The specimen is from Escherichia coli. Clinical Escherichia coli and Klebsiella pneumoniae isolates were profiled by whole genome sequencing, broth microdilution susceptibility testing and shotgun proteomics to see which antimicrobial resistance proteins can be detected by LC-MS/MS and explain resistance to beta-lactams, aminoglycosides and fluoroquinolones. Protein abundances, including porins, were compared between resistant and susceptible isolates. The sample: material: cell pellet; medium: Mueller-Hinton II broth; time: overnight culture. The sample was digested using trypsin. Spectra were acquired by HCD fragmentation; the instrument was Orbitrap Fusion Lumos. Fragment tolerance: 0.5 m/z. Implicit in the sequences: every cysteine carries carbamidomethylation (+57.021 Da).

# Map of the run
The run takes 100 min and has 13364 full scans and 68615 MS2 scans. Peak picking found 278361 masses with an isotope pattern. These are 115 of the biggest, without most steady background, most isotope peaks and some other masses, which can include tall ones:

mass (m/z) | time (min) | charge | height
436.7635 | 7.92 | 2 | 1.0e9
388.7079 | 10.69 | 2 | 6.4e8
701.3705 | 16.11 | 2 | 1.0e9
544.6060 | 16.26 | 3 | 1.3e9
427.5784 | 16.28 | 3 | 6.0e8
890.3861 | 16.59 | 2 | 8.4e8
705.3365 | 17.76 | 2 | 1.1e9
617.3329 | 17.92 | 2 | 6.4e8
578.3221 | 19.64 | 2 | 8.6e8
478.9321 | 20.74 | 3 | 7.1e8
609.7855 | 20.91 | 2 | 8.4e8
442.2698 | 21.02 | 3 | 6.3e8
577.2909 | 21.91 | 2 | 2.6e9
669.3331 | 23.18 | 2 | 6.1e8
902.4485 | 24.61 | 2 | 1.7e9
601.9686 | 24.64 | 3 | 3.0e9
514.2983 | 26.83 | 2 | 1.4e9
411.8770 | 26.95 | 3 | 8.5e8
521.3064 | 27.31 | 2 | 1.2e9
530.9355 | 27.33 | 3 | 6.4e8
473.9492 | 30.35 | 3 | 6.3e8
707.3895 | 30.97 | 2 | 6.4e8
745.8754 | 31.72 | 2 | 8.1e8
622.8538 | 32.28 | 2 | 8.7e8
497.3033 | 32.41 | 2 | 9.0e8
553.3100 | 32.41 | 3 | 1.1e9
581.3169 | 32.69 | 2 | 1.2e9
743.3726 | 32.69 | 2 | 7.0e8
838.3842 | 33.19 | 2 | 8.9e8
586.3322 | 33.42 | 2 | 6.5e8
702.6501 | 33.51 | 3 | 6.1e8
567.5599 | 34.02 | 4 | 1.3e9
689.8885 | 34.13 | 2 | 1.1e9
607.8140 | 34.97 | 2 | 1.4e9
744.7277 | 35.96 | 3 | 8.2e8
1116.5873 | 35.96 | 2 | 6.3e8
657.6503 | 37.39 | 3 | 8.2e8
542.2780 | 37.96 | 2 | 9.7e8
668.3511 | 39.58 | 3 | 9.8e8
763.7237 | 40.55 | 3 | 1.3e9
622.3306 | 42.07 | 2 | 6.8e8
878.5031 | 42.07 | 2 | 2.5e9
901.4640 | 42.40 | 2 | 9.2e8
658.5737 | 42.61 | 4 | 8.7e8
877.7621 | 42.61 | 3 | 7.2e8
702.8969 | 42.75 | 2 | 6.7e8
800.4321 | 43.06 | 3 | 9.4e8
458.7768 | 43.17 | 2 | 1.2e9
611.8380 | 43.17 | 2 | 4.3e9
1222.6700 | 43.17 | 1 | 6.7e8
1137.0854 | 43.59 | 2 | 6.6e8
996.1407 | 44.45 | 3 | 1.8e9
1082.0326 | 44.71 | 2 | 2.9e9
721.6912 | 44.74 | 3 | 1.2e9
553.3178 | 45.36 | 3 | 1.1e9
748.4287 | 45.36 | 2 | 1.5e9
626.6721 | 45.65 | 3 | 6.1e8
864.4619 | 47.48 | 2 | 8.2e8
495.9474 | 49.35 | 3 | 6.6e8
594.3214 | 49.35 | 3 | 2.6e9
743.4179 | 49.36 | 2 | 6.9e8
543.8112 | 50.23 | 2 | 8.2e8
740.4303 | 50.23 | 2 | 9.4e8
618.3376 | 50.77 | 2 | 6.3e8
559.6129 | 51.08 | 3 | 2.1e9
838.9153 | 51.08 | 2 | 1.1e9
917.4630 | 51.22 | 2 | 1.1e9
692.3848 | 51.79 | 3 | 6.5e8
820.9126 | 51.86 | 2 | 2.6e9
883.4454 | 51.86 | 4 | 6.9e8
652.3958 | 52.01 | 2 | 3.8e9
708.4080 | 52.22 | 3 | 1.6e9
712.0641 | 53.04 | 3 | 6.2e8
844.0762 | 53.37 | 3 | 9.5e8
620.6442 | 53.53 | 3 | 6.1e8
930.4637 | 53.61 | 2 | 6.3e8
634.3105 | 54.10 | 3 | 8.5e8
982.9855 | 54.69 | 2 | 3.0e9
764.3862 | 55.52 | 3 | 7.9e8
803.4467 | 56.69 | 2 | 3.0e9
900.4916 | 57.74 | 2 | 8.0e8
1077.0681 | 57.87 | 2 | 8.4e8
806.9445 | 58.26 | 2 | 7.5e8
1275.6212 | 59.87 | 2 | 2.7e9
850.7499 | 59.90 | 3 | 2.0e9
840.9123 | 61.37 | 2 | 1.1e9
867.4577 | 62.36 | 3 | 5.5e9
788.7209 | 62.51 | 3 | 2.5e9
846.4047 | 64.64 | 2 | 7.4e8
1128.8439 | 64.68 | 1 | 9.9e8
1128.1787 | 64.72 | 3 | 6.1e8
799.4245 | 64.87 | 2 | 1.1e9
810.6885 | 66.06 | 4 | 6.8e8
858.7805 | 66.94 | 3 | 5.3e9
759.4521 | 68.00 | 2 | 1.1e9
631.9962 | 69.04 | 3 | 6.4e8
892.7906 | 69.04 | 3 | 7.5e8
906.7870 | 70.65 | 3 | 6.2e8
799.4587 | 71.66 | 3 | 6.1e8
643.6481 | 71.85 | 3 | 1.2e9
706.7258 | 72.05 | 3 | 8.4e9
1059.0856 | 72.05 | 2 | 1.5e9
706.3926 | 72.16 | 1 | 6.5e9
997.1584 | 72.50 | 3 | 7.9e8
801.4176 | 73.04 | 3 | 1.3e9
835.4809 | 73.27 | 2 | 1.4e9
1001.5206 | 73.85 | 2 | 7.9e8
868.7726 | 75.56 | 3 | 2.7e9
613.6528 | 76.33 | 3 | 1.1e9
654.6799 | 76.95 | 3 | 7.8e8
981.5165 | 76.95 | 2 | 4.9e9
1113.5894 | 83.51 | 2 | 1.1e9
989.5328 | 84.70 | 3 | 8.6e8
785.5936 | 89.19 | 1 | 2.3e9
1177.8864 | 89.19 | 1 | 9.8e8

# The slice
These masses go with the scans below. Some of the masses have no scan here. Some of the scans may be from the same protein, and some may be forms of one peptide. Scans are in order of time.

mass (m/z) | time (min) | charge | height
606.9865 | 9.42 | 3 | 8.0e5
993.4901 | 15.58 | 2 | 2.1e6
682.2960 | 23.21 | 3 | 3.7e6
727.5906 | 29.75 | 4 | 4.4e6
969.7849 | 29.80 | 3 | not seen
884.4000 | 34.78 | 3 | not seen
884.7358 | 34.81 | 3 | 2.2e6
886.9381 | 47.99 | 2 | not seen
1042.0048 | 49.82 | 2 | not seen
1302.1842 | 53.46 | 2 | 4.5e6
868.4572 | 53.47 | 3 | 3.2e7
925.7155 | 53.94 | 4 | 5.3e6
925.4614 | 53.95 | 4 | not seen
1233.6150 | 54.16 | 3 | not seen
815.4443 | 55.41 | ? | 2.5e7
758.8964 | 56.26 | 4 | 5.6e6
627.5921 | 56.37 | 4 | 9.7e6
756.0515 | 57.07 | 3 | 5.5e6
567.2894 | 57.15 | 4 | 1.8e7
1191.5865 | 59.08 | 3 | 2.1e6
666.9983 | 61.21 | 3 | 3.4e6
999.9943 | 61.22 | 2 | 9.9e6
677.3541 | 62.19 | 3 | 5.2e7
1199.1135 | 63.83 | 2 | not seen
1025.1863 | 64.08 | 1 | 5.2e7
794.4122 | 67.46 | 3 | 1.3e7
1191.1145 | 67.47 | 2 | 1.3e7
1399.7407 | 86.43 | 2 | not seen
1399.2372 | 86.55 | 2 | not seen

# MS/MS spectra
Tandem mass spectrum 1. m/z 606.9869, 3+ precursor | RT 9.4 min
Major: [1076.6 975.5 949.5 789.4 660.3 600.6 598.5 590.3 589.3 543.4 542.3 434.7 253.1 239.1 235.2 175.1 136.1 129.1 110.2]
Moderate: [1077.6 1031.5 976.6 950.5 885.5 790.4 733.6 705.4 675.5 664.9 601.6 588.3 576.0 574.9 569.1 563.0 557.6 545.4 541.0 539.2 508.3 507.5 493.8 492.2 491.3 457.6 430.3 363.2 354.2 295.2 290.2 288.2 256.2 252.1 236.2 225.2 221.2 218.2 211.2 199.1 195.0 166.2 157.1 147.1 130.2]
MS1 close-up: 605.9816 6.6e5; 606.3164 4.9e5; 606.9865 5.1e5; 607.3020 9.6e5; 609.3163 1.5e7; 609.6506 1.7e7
First choice: DHTHLALNKEDEKIR, 99%
Source protein: Respiratory nitrate reductase 1 alpha chain (narG, P09152)
Peak annotations: [(110.2, "immonium H"), (157.1, "y1-H2O"), (175.1, "y1"), (225.2, "a2"), (253.1, "b2"), (288.2, "y2"), (354.2, "b3"), (491.3, "b4"), (545.4, "y4"), (660.3, "y5"), (664.9, "y11++"), (675.5, "b6"), (733.6, "y12++"), (789.4, "y6"), (790.4, "y6 iso1"), (1031.5, "y8")]

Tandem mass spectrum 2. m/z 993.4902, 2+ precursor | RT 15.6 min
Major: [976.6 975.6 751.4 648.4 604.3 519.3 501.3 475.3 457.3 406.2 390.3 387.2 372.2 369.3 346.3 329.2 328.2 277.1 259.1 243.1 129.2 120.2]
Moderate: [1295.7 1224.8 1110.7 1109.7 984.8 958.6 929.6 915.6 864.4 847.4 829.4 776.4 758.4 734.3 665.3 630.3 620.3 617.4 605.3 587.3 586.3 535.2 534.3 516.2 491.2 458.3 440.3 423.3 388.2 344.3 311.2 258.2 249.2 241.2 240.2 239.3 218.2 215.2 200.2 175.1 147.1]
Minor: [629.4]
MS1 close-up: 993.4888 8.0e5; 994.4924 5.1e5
First choice: QKGETFADGHGQLLNTNR, 90%
Source protein: Respiratory nitrate reductase 1 alpha chain (narG, P09152)
Peak annotations: [(120.2, "immonium F"), (175.1, "y1"), (239.3, "b2-H2O"), (240.2, "b2-NH3"), (390.3, "y3"), (516.2, "a5"), (617.4, "y5"), (648.4, "y12++"), (734.3, "a7"), (915.6, "y8"), (929.6, "y17++"), (984.8, "p-H2O++"), (1109.7, "y10"), (1110.7, "y10 iso1"), (1224.8, "y11"), (1295.7, "y12")]

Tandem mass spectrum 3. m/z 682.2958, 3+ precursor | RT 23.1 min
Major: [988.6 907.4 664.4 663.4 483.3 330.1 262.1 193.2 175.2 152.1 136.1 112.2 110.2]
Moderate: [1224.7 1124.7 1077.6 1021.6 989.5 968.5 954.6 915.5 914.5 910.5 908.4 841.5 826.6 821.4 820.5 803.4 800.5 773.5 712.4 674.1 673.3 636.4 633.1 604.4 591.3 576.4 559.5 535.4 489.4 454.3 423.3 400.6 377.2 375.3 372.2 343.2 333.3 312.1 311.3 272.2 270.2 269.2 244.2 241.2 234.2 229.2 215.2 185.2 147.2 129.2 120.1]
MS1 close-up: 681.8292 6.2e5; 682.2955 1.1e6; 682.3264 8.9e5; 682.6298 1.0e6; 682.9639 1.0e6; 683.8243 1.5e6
First choice: HMNSTSYFYNHSSQWR, 99%
Source protein: Respiratory nitrate reductase 1 alpha chain (narG, P09152)
Peak annotations: [(110.2, "immonium H"), (120.1, "immonium F"), (136.1, "immonium Y"), (175.2, "y1"), (241.2, "a2"), (269.2, "b2"), (489.4, "y3"), (576.4, "y4"), (663.4, "y5"), (800.5, "y6"), (803.4, "b7-H2O"), (821.4, "b7"), (914.5, "y7"), (915.5, "y7 iso1"), (954.6, "y15++"), (968.5, "b8"), (1077.6, "y8"), (1224.7, "y9")]

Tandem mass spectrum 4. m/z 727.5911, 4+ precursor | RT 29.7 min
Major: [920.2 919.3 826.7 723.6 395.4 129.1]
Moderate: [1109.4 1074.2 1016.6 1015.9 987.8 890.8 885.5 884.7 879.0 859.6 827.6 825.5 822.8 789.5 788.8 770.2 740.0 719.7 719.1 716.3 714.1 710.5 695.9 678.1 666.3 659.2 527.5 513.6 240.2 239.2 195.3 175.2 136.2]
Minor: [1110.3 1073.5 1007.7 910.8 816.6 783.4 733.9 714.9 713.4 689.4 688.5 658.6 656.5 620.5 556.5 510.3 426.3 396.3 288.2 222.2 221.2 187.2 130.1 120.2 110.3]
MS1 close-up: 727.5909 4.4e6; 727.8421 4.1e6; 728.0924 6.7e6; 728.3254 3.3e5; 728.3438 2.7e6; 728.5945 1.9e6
First choice: QKGETFADGHGQLLNTNRDWEDGYR, 99%
Source protein: Respiratory nitrate reductase 1 alpha chain (narG, P09152)
Peak annotations: [(110.3, "immonium H"), (120.2, "immonium F"), (129.1, "b2++"), (136.2, "immonium Y"), (175.2, "y1"), (222.2, "b4++"), (239.2, "b2-H2O"), (395.4, "y3"), (396.3, "y3 iso1"), (510.3, "y4"), (656.5, "y10++"), (713.4, "y11++"), (716.3, "y18+++"), (740.0, "y19+++"), (770.2, "y12++"), (788.8, "y20+++"), (825.5, "y6"), (826.7, "y13++"), (884.7, "y23+++"), (890.8, "y14++"), (919.3, "y15++"), (987.8, "y16++"), (1015.9, "y17++"), (1073.5, "y18++"), (1109.4, "y19++")]

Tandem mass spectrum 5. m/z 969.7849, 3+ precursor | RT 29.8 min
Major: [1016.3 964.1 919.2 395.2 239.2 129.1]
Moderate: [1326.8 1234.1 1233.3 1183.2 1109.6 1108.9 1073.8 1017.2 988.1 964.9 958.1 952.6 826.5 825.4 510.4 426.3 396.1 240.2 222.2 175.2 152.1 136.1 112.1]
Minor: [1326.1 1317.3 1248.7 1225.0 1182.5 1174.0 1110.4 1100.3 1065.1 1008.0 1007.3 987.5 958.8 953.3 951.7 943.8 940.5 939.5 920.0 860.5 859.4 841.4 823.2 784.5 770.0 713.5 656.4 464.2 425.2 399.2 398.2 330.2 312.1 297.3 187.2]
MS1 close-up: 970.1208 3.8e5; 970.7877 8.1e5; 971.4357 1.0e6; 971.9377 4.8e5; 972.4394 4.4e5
The same neutral mass as scan 4, in a different charge state and at about the same time. Shared peaks include that scan's y10++, y11++, y12++, y15++, y16++, y17++, y18++ and y19++.
First choice: QKGETFADGHGQLLNTNRDWEDGYR, 99%
Source protein: Respiratory nitrate reductase 1 alpha chain (narG, P09152)
Peak annotations: [(129.1, "b2++"), (136.1, "immonium Y"), (175.2, "y1"), (222.2, "b4++"), (239.2, "b2-H2O"), (297.3, "b3-NH3"), (395.2, "y3"), (396.1, "y3 iso1"), (425.2, "b4-H2O"), (426.3, "b4-NH3"), (510.4, "y4"), (656.4, "y10++"), (713.5, "y11++"), (770.0, "y12++"), (825.4, "y6"), (859.4, "b8-H2O"), (860.5, "b8-NH3"), (919.2, "y15++"), (940.5, "y7"), (964.1, "p-H2O+++"), (987.5, "y16++"), (1007.3, "y17-H2O++"), (1016.3, "y17++"), (1073.8, "y18++"), (1108.9, "y19++"), (1182.5, "y20++"), (1233.3, "y21++"), (1317.3, "y23-H2O++"), (1326.1, "y23++")]

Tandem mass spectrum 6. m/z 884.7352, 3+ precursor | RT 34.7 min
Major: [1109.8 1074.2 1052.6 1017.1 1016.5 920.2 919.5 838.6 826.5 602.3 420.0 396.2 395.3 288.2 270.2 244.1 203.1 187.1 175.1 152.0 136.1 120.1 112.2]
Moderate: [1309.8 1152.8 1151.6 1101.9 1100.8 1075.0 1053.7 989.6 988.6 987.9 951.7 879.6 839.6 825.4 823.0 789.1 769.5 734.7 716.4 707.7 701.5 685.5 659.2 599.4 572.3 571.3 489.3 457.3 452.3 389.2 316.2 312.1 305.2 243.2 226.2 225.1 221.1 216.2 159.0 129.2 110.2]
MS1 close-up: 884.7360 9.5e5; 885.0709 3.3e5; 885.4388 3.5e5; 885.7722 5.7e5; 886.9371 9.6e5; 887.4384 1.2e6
First choice: GETFADGHGQ(deam)LLNTNRDWEDGYR, 45%; GETFADGHGQLLNTN(deam)RDWEDGYR, 25%; GETFADGHGQLLN(deam)TNRDWEDGYR, 15%; none of these, 15%
Source protein: Respiratory nitrate reductase 1 alpha chain (narG, P09152)
Peak annotations under the best match: [(110.2, "immonium H"), (120.1, "immonium F"), (136.1, "immonium Y"), (159.0, "immonium W"), (175.1, "y1"), (187.1, "b2"), (270.2, "b3-H2O"), (288.2, "b3"), (395.3, "y3"), (659.2, "y16+++"), (716.4, "y18+++"), (789.1, "y20+++"), (823.0, "y21+++"), (825.4, "y6"), (826.5, "y13++"), (919.5, "y15++"), (987.9, "y16++"), (1016.5, "y17++"), (1074.2, "y18++"), (1100.8, "y19-H2O++"), (1109.8, "y19++")]

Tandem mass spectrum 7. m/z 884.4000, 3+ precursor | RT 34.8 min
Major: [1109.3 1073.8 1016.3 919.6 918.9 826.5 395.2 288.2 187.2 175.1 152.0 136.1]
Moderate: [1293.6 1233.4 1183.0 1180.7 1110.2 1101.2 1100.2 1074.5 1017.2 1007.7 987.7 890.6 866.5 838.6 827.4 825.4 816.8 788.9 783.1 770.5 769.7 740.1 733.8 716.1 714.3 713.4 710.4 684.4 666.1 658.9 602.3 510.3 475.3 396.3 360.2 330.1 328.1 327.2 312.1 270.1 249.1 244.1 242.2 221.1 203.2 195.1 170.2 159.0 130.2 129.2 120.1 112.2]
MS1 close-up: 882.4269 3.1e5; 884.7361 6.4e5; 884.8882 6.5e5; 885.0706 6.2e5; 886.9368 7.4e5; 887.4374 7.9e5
Against scan 5, the neutral mass is about 256.15 Da lighter. The peaks in common include scan 5's y6, y11++, y15++, y16++, y17++, y18++, y19++ and y21++.
First choice: GETFADGHGQLLNTNRDWEDGYR, 99%
Source protein: Respiratory nitrate reductase 1 alpha chain (narG, P09152)
Peak annotations: [(120.1, "immonium F"), (136.1, "immonium Y"), (175.1, "y1"), (187.2, "b2"), (270.1, "b3-H2O"), (288.2, "b3"), (395.2, "y3"), (396.3, "y3 iso1"), (510.3, "y4"), (658.9, "y16+++"), (713.4, "y11++"), (716.1, "y18+++"), (788.9, "y20+++"), (825.4, "y6"), (826.5, "y13++"), (890.6, "y14++"), (918.9, "y15++"), (987.7, "y16++"), (1016.3, "y17++"), (1073.8, "y18++"), (1100.2, "y19-H2O++"), (1109.3, "y19++"), (1233.4, "y21++")]

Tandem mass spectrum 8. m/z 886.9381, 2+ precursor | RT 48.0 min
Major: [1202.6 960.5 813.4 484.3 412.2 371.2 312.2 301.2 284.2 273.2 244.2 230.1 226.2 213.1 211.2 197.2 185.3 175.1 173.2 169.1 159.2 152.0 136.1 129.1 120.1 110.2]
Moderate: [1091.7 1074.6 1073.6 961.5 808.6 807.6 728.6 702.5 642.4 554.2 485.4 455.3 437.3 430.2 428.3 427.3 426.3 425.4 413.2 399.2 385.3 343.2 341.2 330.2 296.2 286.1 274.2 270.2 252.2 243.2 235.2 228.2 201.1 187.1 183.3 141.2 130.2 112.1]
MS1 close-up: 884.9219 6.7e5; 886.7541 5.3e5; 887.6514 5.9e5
First choice: TAGVGSVQLFGSEYAMR, 80%; none of these, 20%
Peak annotations: [(120.1, "immonium F"), (136.1, "immonium Y"), (173.2, "b2"), (175.1, "y1"), (230.1, "b3"), (301.2, "a4"), (455.3, "b6-H2O"), (554.2, "b7-H2O"), (813.4, "y7"), (960.5, "y8 or b10"), (1073.6, "y9")]

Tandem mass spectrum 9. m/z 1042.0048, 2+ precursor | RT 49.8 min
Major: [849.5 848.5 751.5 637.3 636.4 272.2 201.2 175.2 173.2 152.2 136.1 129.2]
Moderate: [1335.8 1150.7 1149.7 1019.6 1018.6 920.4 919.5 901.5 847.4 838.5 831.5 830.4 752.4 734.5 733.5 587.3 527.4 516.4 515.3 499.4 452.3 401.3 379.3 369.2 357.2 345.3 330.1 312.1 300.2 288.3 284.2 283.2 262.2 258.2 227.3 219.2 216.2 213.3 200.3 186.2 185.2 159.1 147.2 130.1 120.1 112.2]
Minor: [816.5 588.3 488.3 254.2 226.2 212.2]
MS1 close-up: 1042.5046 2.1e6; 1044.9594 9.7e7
First choice: TVAFNTNGEMVAPN(deam)GSIGFR, 95%
Source protein: Respiratory nitrate reductase 1 alpha chain (narG, P09152)
Peak annotations: [(120.1, "immonium F"), (173.2, "a2"), (175.2, "y1"), (201.2, "b2"), (254.2, "b3-H2O"), (272.2, "b3"), (379.3, "y3"), (401.3, "b4-H2O"), (515.3, "b5-H2O"), (516.4, "b5-NH3"), (636.4, "y6"), (637.3, "y6 iso1"), (733.5, "y7-H2O"), (734.5, "y7-NH3"), (751.5, "y7"), (752.4, "y7 iso1"), (831.5, "y8-NH3"), (848.5, "y8"), (849.5, "y8 iso1"), (901.5, "y9-H2O"), (919.5, "y9"), (920.4, "y9 iso1"), (1018.6, "y10"), (1019.6, "y10 iso1"), (1149.7, "y11"), (1150.7, "y11 iso1"), (1335.8, "y13")]

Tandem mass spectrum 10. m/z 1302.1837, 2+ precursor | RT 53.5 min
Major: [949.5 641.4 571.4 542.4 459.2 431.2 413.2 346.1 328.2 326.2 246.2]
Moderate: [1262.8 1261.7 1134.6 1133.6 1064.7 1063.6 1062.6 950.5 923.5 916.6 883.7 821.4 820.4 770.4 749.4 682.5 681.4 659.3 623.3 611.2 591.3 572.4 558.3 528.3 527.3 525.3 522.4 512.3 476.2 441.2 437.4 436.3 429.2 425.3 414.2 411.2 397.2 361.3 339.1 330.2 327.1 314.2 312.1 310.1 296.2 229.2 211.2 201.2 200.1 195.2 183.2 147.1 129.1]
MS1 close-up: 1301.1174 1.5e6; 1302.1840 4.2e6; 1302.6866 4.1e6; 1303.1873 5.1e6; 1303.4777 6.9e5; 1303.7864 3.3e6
First choice: ETDIVTLPIQHDSAAELAQPLDVK, 99%
Source protein: Respiratory nitrate reductase 1 alpha chain (narG, P09152)
Peak annotations: [(129.1, "y1-H2O"), (147.1, "y1"), (229.2, "y2-NH3"), (246.2, "y2"), (328.2, "b3-H2O"), (346.1, "b3"), (361.3, "y3"), (431.2, "a4"), (441.2, "b4-H2O"), (459.2, "b4"), (558.3, "b5"), (571.4, "y5"), (572.4, "y5 iso1"), (641.4, "b6-H2O"), (659.3, "b6"), (681.4, "y6-H2O"), (770.4, "y7"), (916.6, "y17++")]

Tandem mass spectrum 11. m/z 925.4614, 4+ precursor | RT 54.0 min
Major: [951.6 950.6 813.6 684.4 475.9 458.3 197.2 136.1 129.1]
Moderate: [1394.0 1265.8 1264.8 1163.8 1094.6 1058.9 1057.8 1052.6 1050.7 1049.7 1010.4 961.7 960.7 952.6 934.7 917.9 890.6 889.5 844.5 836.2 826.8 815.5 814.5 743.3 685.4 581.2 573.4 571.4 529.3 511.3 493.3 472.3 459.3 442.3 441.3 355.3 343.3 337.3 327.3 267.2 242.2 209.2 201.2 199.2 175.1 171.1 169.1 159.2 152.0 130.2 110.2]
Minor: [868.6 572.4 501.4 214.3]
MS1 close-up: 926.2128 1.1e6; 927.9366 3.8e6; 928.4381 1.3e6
First choice: KIISSPTWSGLEDEHVSYNAGYTNVHELIPWR, 99%
Source protein: Respiratory nitrate reductase 1 alpha chain (narG, P09152)
Peak annotations: [(110.2, "immonium H"), (136.1, "immonium Y"), (159.2, "immonium W"), (175.1, "y1"), (214.3, "a2"), (242.2, "b2"), (327.3, "a3"), (337.3, "b3-H2O"), (355.3, "b3"), (441.3, "y3-NH3"), (442.3, "b4"), (458.3, "y3"), (459.3, "y3 iso1"), (475.9, "y7++"), (511.3, "b5-H2O"), (529.3, "b5"), (571.4, "y4"), (572.4, "y4 iso1"), (684.4, "y5"), (685.4, "y5 iso1"), (813.6, "y6"), (814.5, "y6 iso1"), (950.6, "y7"), (951.6, "y7 iso1"), (960.7, "y16++"), (1010.4, "y17++"), (1049.7, "y8"), (1050.7, "y8 iso1"), (1163.8, "y9"), (1264.8, "y10"), (1394.0, "y24++")]

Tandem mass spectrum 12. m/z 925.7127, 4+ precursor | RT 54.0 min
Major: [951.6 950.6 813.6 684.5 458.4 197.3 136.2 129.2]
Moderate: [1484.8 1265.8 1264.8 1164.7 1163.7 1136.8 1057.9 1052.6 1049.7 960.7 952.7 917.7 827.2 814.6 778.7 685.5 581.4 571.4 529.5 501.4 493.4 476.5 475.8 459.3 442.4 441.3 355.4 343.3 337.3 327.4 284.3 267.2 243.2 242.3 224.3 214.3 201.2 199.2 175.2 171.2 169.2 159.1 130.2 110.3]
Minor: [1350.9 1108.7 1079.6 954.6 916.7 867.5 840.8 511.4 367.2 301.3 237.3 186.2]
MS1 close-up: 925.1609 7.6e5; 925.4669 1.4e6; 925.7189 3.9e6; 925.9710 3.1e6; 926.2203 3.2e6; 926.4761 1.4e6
First choice: KIISSPTWSGLEDEHVSYNAGYTNVHELIPWR as its M+1 isotope, 60%; KIISSPTWSGLEDEHVSYN(deam)AGYTNVHELIPWR, 25%; none of these, 15%
Source protein: Respiratory nitrate reductase 1 alpha chain (narG, P09152)
Peak annotations under the best match: [(110.3, "immonium H"), (136.2, "immonium Y"), (159.1, "immonium W"), (175.2, "y1"), (214.3, "a2"), (224.3, "b2-H2O"), (242.3, "b2"), (327.4, "a3"), (337.3, "b3-H2O"), (355.4, "b3"), (441.3, "y3-NH3"), (458.4, "y3"), (459.3, "y3 iso1"), (511.4, "b5-H2O"), (529.5, "b5"), (571.4, "y4"), (684.5, "y5"), (685.5, "y5 iso1"), (778.7, "y13++"), (813.6, "y6"), (814.6, "y6 iso1"), (950.6, "y7"), (951.6, "y7 iso1"), (960.7, "y16++"), (1049.7, "y8"), (1136.8, "b21++"), (1163.7, "y9"), (1164.7, "y9 iso1"), (1264.8, "y10"), (1265.8, "y10 iso1"), (1484.8, "y12")]

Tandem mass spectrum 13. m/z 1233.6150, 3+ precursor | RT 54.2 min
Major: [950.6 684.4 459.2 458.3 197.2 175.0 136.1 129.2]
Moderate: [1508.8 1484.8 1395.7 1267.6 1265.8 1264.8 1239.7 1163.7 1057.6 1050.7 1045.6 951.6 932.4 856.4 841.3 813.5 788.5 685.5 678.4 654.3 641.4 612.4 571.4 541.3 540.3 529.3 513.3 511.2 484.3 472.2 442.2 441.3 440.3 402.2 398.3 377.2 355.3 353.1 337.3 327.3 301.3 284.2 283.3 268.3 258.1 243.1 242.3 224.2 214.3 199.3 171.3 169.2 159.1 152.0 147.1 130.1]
Same neutral mass as scan 11, in a different charge state and at about the same time. The peaks in common include scan 11's y1, y3, y4, y5, y6, y7, y9 and y10.
First choice: KIISSPTWSGLEDEHVSYNAGYTNVHELIPWR, 90%
Source protein: Respiratory nitrate reductase 1 alpha chain (narG, P09152)
Peak annotations: [(136.1, "immonium Y"), (159.1, "immonium W"), (175.0, "y1"), (214.3, "a2"), (224.2, "b2-H2O"), (242.3, "b2"), (327.3, "a3"), (337.3, "b3-H2O"), (355.3, "b3"), (440.3, "y3-H2O"), (441.3, "y3-NH3"), (458.3, "y3"), (459.2, "y3 iso1"), (529.3, "b5 or b10++"), (571.4, "y4"), (684.4, "y5"), (685.5, "y5 iso1"), (813.5, "y6"), (950.6, "y7"), (951.6, "y7 iso1"), (1057.6, "b10"), (1163.7, "y9"), (1264.8, "y10"), (1265.8, "y10 iso1"), (1484.8, "y12")]

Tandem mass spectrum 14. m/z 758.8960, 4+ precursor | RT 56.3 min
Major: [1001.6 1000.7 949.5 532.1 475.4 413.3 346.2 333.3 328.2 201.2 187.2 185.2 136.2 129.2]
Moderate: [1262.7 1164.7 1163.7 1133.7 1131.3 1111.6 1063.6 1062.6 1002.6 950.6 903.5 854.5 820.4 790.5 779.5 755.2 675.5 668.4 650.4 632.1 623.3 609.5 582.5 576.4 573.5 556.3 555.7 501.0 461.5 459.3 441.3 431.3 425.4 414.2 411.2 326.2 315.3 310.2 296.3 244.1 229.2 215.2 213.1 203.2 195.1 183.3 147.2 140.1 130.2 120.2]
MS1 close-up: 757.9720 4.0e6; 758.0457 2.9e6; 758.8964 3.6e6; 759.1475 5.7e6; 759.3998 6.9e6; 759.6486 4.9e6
Compared with scan 10, this peptide measures about 429.20 Da heavier. Recurring here: that scan's b3, b4 and y1. Shifted by that mass, divided by the ion's charge: that scan's y2 to 675.5 (y5 here), y3 to 790.5 (y6 here), y5 to 1000.7 (y8 here), y17++ to 1131.3 (y20++ here).
First choice: ETDIVTLPIQHDSAAELAQPLDVKDWK, 90%
Source protein: Respiratory nitrate reductase 1 alpha chain (narG, P09152)
Peak annotations: [(129.2, "y1-H2O"), (147.2, "y1"), (203.2, "a2"), (213.1, "b2-H2O"), (315.3, "y2-H2O"), (328.2, "b3-H2O"), (333.3, "y2"), (346.2, "b3"), (431.3, "a4 or y3-NH3"), (441.3, "b4-H2O"), (459.3, "b4"), (501.0, "y8++"), (576.4, "y4"), (675.5, "y5"), (790.5, "y6"), (903.5, "y7"), (1000.7, "y8"), (1001.6, "y8 iso1"), (1111.6, "y9-NH3"), (1131.3, "y20++")]

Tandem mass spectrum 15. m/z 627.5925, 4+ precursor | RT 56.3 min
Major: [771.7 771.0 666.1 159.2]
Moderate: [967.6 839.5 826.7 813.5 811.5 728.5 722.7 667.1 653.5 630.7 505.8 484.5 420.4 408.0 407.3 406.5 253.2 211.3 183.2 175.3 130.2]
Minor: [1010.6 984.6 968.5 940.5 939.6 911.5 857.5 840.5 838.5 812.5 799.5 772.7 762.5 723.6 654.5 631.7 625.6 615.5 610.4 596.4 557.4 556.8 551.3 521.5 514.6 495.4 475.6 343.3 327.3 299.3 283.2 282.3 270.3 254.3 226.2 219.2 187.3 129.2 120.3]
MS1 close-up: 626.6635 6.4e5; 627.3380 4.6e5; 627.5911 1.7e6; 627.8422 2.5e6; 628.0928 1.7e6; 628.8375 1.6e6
First choice: LRPQTGWQPLAFALDWQRPAR, 99%
Source protein: Respiratory nitrate reductase 1 alpha chain (narG, P09152)
Peak annotations: [(120.3, "immonium F"), (159.2, "immonium W"), (175.3, "y1"), (253.2, "b2-NH3"), (270.3, "b2"), (327.3, "b6++"), (343.3, "y3"), (407.3, "y6++"), (420.4, "b7++"), (484.5, "b8++"), (495.4, "b4"), (514.6, "y13+++"), (521.5, "y8++"), (596.4, "b5"), (610.4, "y5-NH3"), (630.7, "y10++"), (653.5, "b6"), (654.5, "b6 iso1"), (666.1, "y11++"), (722.7, "y12++ or b18+++"), (771.0, "y13++"), (811.5, "a7"), (813.5, "y6"), (839.5, "b7"), (840.5, "b7 iso1"), (911.5, "y7-NH3"), (939.6, "a8"), (967.6, "b8"), (968.5, "b8 iso1")]

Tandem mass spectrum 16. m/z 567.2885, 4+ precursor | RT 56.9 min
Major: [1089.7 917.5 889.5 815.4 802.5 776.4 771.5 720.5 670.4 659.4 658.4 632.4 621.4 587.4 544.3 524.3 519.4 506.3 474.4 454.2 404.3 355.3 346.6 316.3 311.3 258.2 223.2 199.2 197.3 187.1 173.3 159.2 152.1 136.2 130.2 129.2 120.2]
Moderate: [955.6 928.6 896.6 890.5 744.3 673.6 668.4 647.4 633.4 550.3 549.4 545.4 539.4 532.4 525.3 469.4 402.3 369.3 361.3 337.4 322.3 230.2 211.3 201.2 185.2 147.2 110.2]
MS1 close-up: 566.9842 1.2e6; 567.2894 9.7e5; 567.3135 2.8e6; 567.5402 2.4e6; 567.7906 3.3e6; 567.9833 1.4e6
First choice: ALHSDPVEAWASIIEDADKAK, 99%
Source protein: Respiratory nitrate reductase 1 alpha chain (narG, P09152)
Peak annotations: [(110.2, "immonium H"), (147.2, "y1"), (159.2, "immonium W"), (185.2, "b2"), (201.2, "y2-NH3"), (311.3, "b6++"), (322.3, "b3"), (506.3, "b5-H2O"), (524.3, "b5"), (525.3, "b5 iso1"), (532.4, "y5"), (549.4, "y15+++"), (621.4, "b6"), (647.4, "y6"), (720.5, "b7"), (776.4, "y7"), (889.5, "y8"), (890.5, "y8 iso1"), (1089.7, "y10")]

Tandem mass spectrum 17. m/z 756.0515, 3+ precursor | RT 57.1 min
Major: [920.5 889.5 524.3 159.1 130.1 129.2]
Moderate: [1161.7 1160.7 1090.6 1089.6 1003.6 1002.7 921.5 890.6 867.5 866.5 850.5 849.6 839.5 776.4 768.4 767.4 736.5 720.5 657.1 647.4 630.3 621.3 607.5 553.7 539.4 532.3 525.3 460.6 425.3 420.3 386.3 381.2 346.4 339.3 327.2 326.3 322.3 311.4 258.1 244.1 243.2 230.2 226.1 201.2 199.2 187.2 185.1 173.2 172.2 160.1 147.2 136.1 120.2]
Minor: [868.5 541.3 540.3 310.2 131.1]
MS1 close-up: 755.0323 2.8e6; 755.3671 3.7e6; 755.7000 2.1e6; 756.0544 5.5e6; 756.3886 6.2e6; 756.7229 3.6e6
Same neutral mass as scan 16, at another charge and at about the same time. Recurring here: scan 16's b6++, b7, y1, y5, y6, y7, y8 and y10.
First choice: ALHSDPVEAWASIIEDADKAK, 99%
Source protein: Respiratory nitrate reductase 1 alpha chain (narG, P09152)
Peak annotations: [(129.2, "y1-H2O"), (130.1, "y1-NH3"), (147.2, "y1"), (159.1, "immonium W"), (185.1, "b2"), (201.2, "y2-NH3"), (311.4, "b6++"), (322.3, "b3"), (346.4, "y3"), (425.3, "b8++"), (524.3, "b5"), (525.3, "b5 iso1"), (532.3, "y5"), (621.3, "b6"), (630.3, "y6-NH3"), (647.4, "y6"), (720.5, "b7"), (776.4, "y7"), (849.6, "b8"), (850.5, "b8 iso1"), (889.5, "y8"), (890.6, "y8 iso1"), (920.5, "b9"), (921.5, "b9 iso1"), (1002.7, "y9"), (1089.6, "y10"), (1090.6, "y10 iso1"), (1160.7, "y11")]

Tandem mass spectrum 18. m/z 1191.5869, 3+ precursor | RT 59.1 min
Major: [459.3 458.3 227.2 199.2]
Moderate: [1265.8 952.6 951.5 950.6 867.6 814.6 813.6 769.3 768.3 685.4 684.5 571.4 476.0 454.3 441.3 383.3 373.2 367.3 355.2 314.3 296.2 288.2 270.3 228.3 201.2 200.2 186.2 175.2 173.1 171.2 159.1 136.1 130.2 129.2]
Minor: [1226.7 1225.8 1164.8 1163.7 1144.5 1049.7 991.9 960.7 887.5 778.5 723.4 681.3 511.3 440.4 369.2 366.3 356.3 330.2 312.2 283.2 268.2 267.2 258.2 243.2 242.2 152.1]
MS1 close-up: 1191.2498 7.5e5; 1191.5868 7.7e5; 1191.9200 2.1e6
First choice: IISSPTWSGLEDEHVSYNAGYTNVHELIPWR as its M+2 isotope, 75%; IISSPTWSGLEDEHVSYN(deam)AGYTNVHELIPWR as its M+1 isotope, 5%; IISSPTWSGLEDEHVSYNAGYTN(deam)VHELIPWR as its M+1 isotope, 5%
Source protein: Respiratory nitrate reductase 1 alpha chain (narG, P09152)
Peak annotations under the best match: [(136.1, "immonium Y"), (159.1, "immonium W"), (175.2, "y1"), (199.2, "a2"), (227.2, "b2"), (296.2, "b3-H2O"), (314.3, "b3"), (383.3, "b4-H2O"), (441.3, "y3-NH3"), (458.3, "y3"), (476.0, "y7++"), (571.4, "y4"), (684.5, "y5"), (685.4, "y5 iso1"), (778.5, "y13++"), (813.6, "y6"), (950.6, "y7"), (960.7, "y16++"), (1049.7, "y8"), (1163.7, "y9")]

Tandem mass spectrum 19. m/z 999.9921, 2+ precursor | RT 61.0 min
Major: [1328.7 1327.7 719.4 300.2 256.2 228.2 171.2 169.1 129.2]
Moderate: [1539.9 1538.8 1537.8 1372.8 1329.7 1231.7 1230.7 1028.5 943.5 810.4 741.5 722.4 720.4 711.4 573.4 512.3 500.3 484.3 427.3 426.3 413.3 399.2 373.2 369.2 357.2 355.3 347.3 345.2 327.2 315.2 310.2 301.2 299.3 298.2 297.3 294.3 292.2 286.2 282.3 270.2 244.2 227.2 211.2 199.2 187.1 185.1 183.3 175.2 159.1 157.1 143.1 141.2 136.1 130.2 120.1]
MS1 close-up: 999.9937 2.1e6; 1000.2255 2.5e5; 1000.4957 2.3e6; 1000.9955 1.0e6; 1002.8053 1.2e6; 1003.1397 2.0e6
First choice: VAGFSPIPAMSMVSYASGAR, 98%
Source protein: Respiratory nitrate reductase 1 alpha chain (narG, P09152)
Peak annotations: [(120.1, "immonium F"), (136.1, "immonium Y"), (143.1, "a2"), (157.1, "y1-H2O"), (171.2, "b2"), (175.2, "y1"), (211.2, "b3-NH3"), (228.2, "b3"), (286.2, "y3-NH3"), (347.3, "a4"), (357.2, "b4-H2O"), (373.2, "y4-NH3"), (711.4, "y7"), (741.5, "a8"), (810.4, "y8"), (1028.5, "y10"), (1230.7, "y12"), (1231.7, "y12 iso1"), (1327.7, "y13"), (1328.7, "y13 iso1"), (1537.8, "y15"), (1538.8, "b15"), (1539.9, "b15 iso1")]

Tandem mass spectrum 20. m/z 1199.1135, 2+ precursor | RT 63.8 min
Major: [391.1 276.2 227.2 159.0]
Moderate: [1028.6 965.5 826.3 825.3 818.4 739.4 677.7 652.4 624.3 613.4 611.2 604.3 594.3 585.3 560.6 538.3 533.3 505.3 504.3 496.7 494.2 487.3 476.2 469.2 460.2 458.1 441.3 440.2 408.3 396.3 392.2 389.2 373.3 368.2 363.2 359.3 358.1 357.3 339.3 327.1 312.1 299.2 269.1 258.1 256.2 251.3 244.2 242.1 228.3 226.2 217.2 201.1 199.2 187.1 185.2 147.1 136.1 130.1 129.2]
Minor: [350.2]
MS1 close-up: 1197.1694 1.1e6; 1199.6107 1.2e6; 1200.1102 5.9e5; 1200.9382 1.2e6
First choice: M(ox)GWLPSAPQLGTNPLTIAGEAEK, 90%
Source protein: Respiratory nitrate reductase 1 alpha chain (narG, P09152)
Peak annotations: [(147.1, "y1"), (159.0, "immonium W"), (187.1, "b2-H2O"), (258.1, "y2-H2O"), (276.2, "y2"), (363.2, "a3"), (391.1, "b3"), (392.2, "b3 iso1"), (476.2, "y4"), (504.3, "b4"), (533.3, "y5"), (604.3, "y6"), (818.4, "y8"), (1028.6, "y10")]

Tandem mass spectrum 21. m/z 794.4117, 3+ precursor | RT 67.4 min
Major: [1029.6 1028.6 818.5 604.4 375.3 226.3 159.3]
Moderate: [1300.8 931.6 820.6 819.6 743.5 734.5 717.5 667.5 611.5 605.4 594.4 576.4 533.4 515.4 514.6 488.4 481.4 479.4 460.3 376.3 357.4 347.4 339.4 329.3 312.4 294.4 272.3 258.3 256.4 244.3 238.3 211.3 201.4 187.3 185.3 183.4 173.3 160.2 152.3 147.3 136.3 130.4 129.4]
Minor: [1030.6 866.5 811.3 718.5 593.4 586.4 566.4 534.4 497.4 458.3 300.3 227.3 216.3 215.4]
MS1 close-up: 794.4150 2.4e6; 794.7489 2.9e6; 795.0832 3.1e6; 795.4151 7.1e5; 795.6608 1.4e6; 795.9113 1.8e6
Relative to scan 20, this peptide measures about 16.00 Da lighter. The peaks in common include that scan's y1, y5, y6, y8 and y10. Moved by the same mass: that scan's b3 to 375.3, b4 to 488.4.
First choice: MGWLPSAPQLGTNPLTIAGEAEK, 99%
Source protein: Respiratory nitrate reductase 1 alpha chain (narG, P09152)
Peak annotations: [(147.3, "y1"), (159.3, "immonium W"), (258.3, "y2-H2O"), (329.3, "y3-H2O"), (347.4, "y3 or a3"), (375.3, "b3"), (376.3, "b3 iso1"), (458.3, "y4-H2O"), (460.3, "a4"), (488.4, "b4"), (533.4, "y5"), (534.4, "y5 iso1"), (586.4, "y6-H2O"), (604.4, "y6"), (605.4, "y6 iso1"), (611.5, "b12-H2O++"), (717.5, "y7"), (718.5, "y7 iso1"), (743.5, "b7"), (818.5, "y8"), (819.6, "y8 iso1"), (931.6, "y9"), (1028.6, "y10"), (1029.6, "y10 iso1"), (1300.8, "y13")]

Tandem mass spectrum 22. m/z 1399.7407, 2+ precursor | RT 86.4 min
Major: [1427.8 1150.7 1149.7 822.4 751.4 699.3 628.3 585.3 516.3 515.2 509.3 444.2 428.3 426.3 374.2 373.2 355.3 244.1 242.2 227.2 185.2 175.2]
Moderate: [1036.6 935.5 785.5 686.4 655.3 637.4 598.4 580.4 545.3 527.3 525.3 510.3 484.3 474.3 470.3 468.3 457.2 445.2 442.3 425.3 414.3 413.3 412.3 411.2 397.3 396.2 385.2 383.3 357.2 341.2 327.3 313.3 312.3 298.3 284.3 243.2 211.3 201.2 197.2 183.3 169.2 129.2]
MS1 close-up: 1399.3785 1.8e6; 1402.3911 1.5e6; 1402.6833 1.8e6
First choice: LQLADGSTALVTTVYDLTLANYGLER as its M+1 isotope, 99%
Source protein: Respiratory nitrate reductase 1 alpha chain (narG, P09152)
Peak annotations: [(175.2, "y1"), (242.2, "b2"), (327.3, "a3"), (355.3, "b3"), (426.3, "b4"), (457.2, "y4-NH3"), (474.3, "y4"), (580.4, "b6-H2O"), (598.4, "b6"), (637.4, "y5"), (751.4, "y6"), (822.4, "y7"), (935.5, "y8"), (1036.6, "y9"), (1149.7, "y10"), (1150.7, "y10 iso1"), (1427.8, "y12")]

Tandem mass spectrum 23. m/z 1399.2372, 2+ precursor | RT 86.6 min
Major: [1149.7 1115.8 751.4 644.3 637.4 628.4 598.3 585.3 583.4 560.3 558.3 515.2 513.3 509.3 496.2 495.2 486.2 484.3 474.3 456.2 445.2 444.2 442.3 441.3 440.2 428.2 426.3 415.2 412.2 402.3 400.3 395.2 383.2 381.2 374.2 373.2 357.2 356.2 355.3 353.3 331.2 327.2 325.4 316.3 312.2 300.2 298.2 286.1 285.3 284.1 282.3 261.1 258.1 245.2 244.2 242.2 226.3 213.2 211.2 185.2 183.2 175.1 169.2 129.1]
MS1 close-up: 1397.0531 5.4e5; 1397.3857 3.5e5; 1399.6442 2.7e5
First choice: LQLADGSTALVTTVYDLTLANYGLER, 90%
Source protein: Respiratory nitrate reductase 1 alpha chain (narG, P09152)
Peak annotations: [(175.1, "y1"), (242.2, "b2"), (327.2, "a3"), (355.3, "b3"), (426.3, "b4"), (474.3, "y4"), (598.3, "b6"), (637.4, "y5"), (751.4, "y6"), (1149.7, "y10")]

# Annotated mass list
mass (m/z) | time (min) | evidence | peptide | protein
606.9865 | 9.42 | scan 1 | DHTHLALNKEDEKIR | narG
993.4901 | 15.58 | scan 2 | QKGETFADGHGQLLNTNR | narG
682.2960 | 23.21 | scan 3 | HMNSTSYFYNHSSQWR | narG
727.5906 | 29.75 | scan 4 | QKGETFADGHGQLLNTNRDWEDGYR | narG
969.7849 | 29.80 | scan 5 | QKGETFADGHGQLLNTNRDWEDGYR | narG
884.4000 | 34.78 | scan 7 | GETFADGHGQLLNTNRDWEDGYR | narG
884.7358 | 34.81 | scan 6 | GETFADGHGQ(deam)LLNTNRDWEDGYR (site uncertain) | narG
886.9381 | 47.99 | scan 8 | TAGVGSVQLFGSEYAMR (uncertain) | -
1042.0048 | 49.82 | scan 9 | TVAFNTNGEMVAPN(deam)GSIGFR | narG
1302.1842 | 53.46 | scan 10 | ETDIVTLPIQHDSAAELAQPLDVK | narG
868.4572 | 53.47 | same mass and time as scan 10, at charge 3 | ETDIVTLPIQHDSAAELAQPLDVK | narG
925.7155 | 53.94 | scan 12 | KIISSPTWSGLEDEHVSYNAGYTNVHELIPWR as its M+1 isotope (modification uncertain) | narG
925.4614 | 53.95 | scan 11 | KIISSPTWSGLEDEHVSYNAGYTNVHELIPWR | narG
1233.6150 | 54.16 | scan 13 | KIISSPTWSGLEDEHVSYNAGYTNVHELIPWR | narG
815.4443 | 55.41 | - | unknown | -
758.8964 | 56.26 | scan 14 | ETDIVTLPIQHDSAAELAQPLDVKDWK | narG
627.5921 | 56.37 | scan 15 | LRPQTGWQPLAFALDWQRPAR | narG
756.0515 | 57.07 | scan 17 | ALHSDPVEAWASIIEDADKAK | narG
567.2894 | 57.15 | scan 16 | ALHSDPVEAWASIIEDADKAK | narG
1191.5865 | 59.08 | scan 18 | IISSPTWSGLEDEHVSYNAGYTNVHELIPWR as its M+2 isotope (uncertain) | narG
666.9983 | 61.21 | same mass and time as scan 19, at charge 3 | VAGFSPIPAMSMVSYASGAR | narG
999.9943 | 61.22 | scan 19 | VAGFSPIPAMSMVSYASGAR | narG
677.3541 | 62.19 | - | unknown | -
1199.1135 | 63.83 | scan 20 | M(ox)GWLPSAPQLGTNPLTIAGEAEK | narG
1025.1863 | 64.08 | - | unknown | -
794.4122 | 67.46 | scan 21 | MGWLPSAPQLGTNPLTIAGEAEK | narG
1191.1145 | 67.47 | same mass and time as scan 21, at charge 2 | MGWLPSAPQLGTNPLTIAGEAEK | narG
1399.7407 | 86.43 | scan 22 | LQLADGSTALVTTVYDLTLANYGLER as its M+1 isotope | narG
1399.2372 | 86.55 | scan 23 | LQLADGSTALVTTVYDLTLANYGLER | narG

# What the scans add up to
- Scans 1, 2, 3, 4, 5, 6, 7, 9, 10, 11, 12, 13, 14, 15, 16, 17, 18, 19, 20, 21, 22 and 23: 15 peptides of Respiratory nitrate reductase 1 alpha chain (narG, P09152). These scans cover residues 13-37, 127-147, 186-205, 375-394, 461-486, 584-620, 653-675, 845-871, 982-996 and 1006-1037 of its 1247 residues.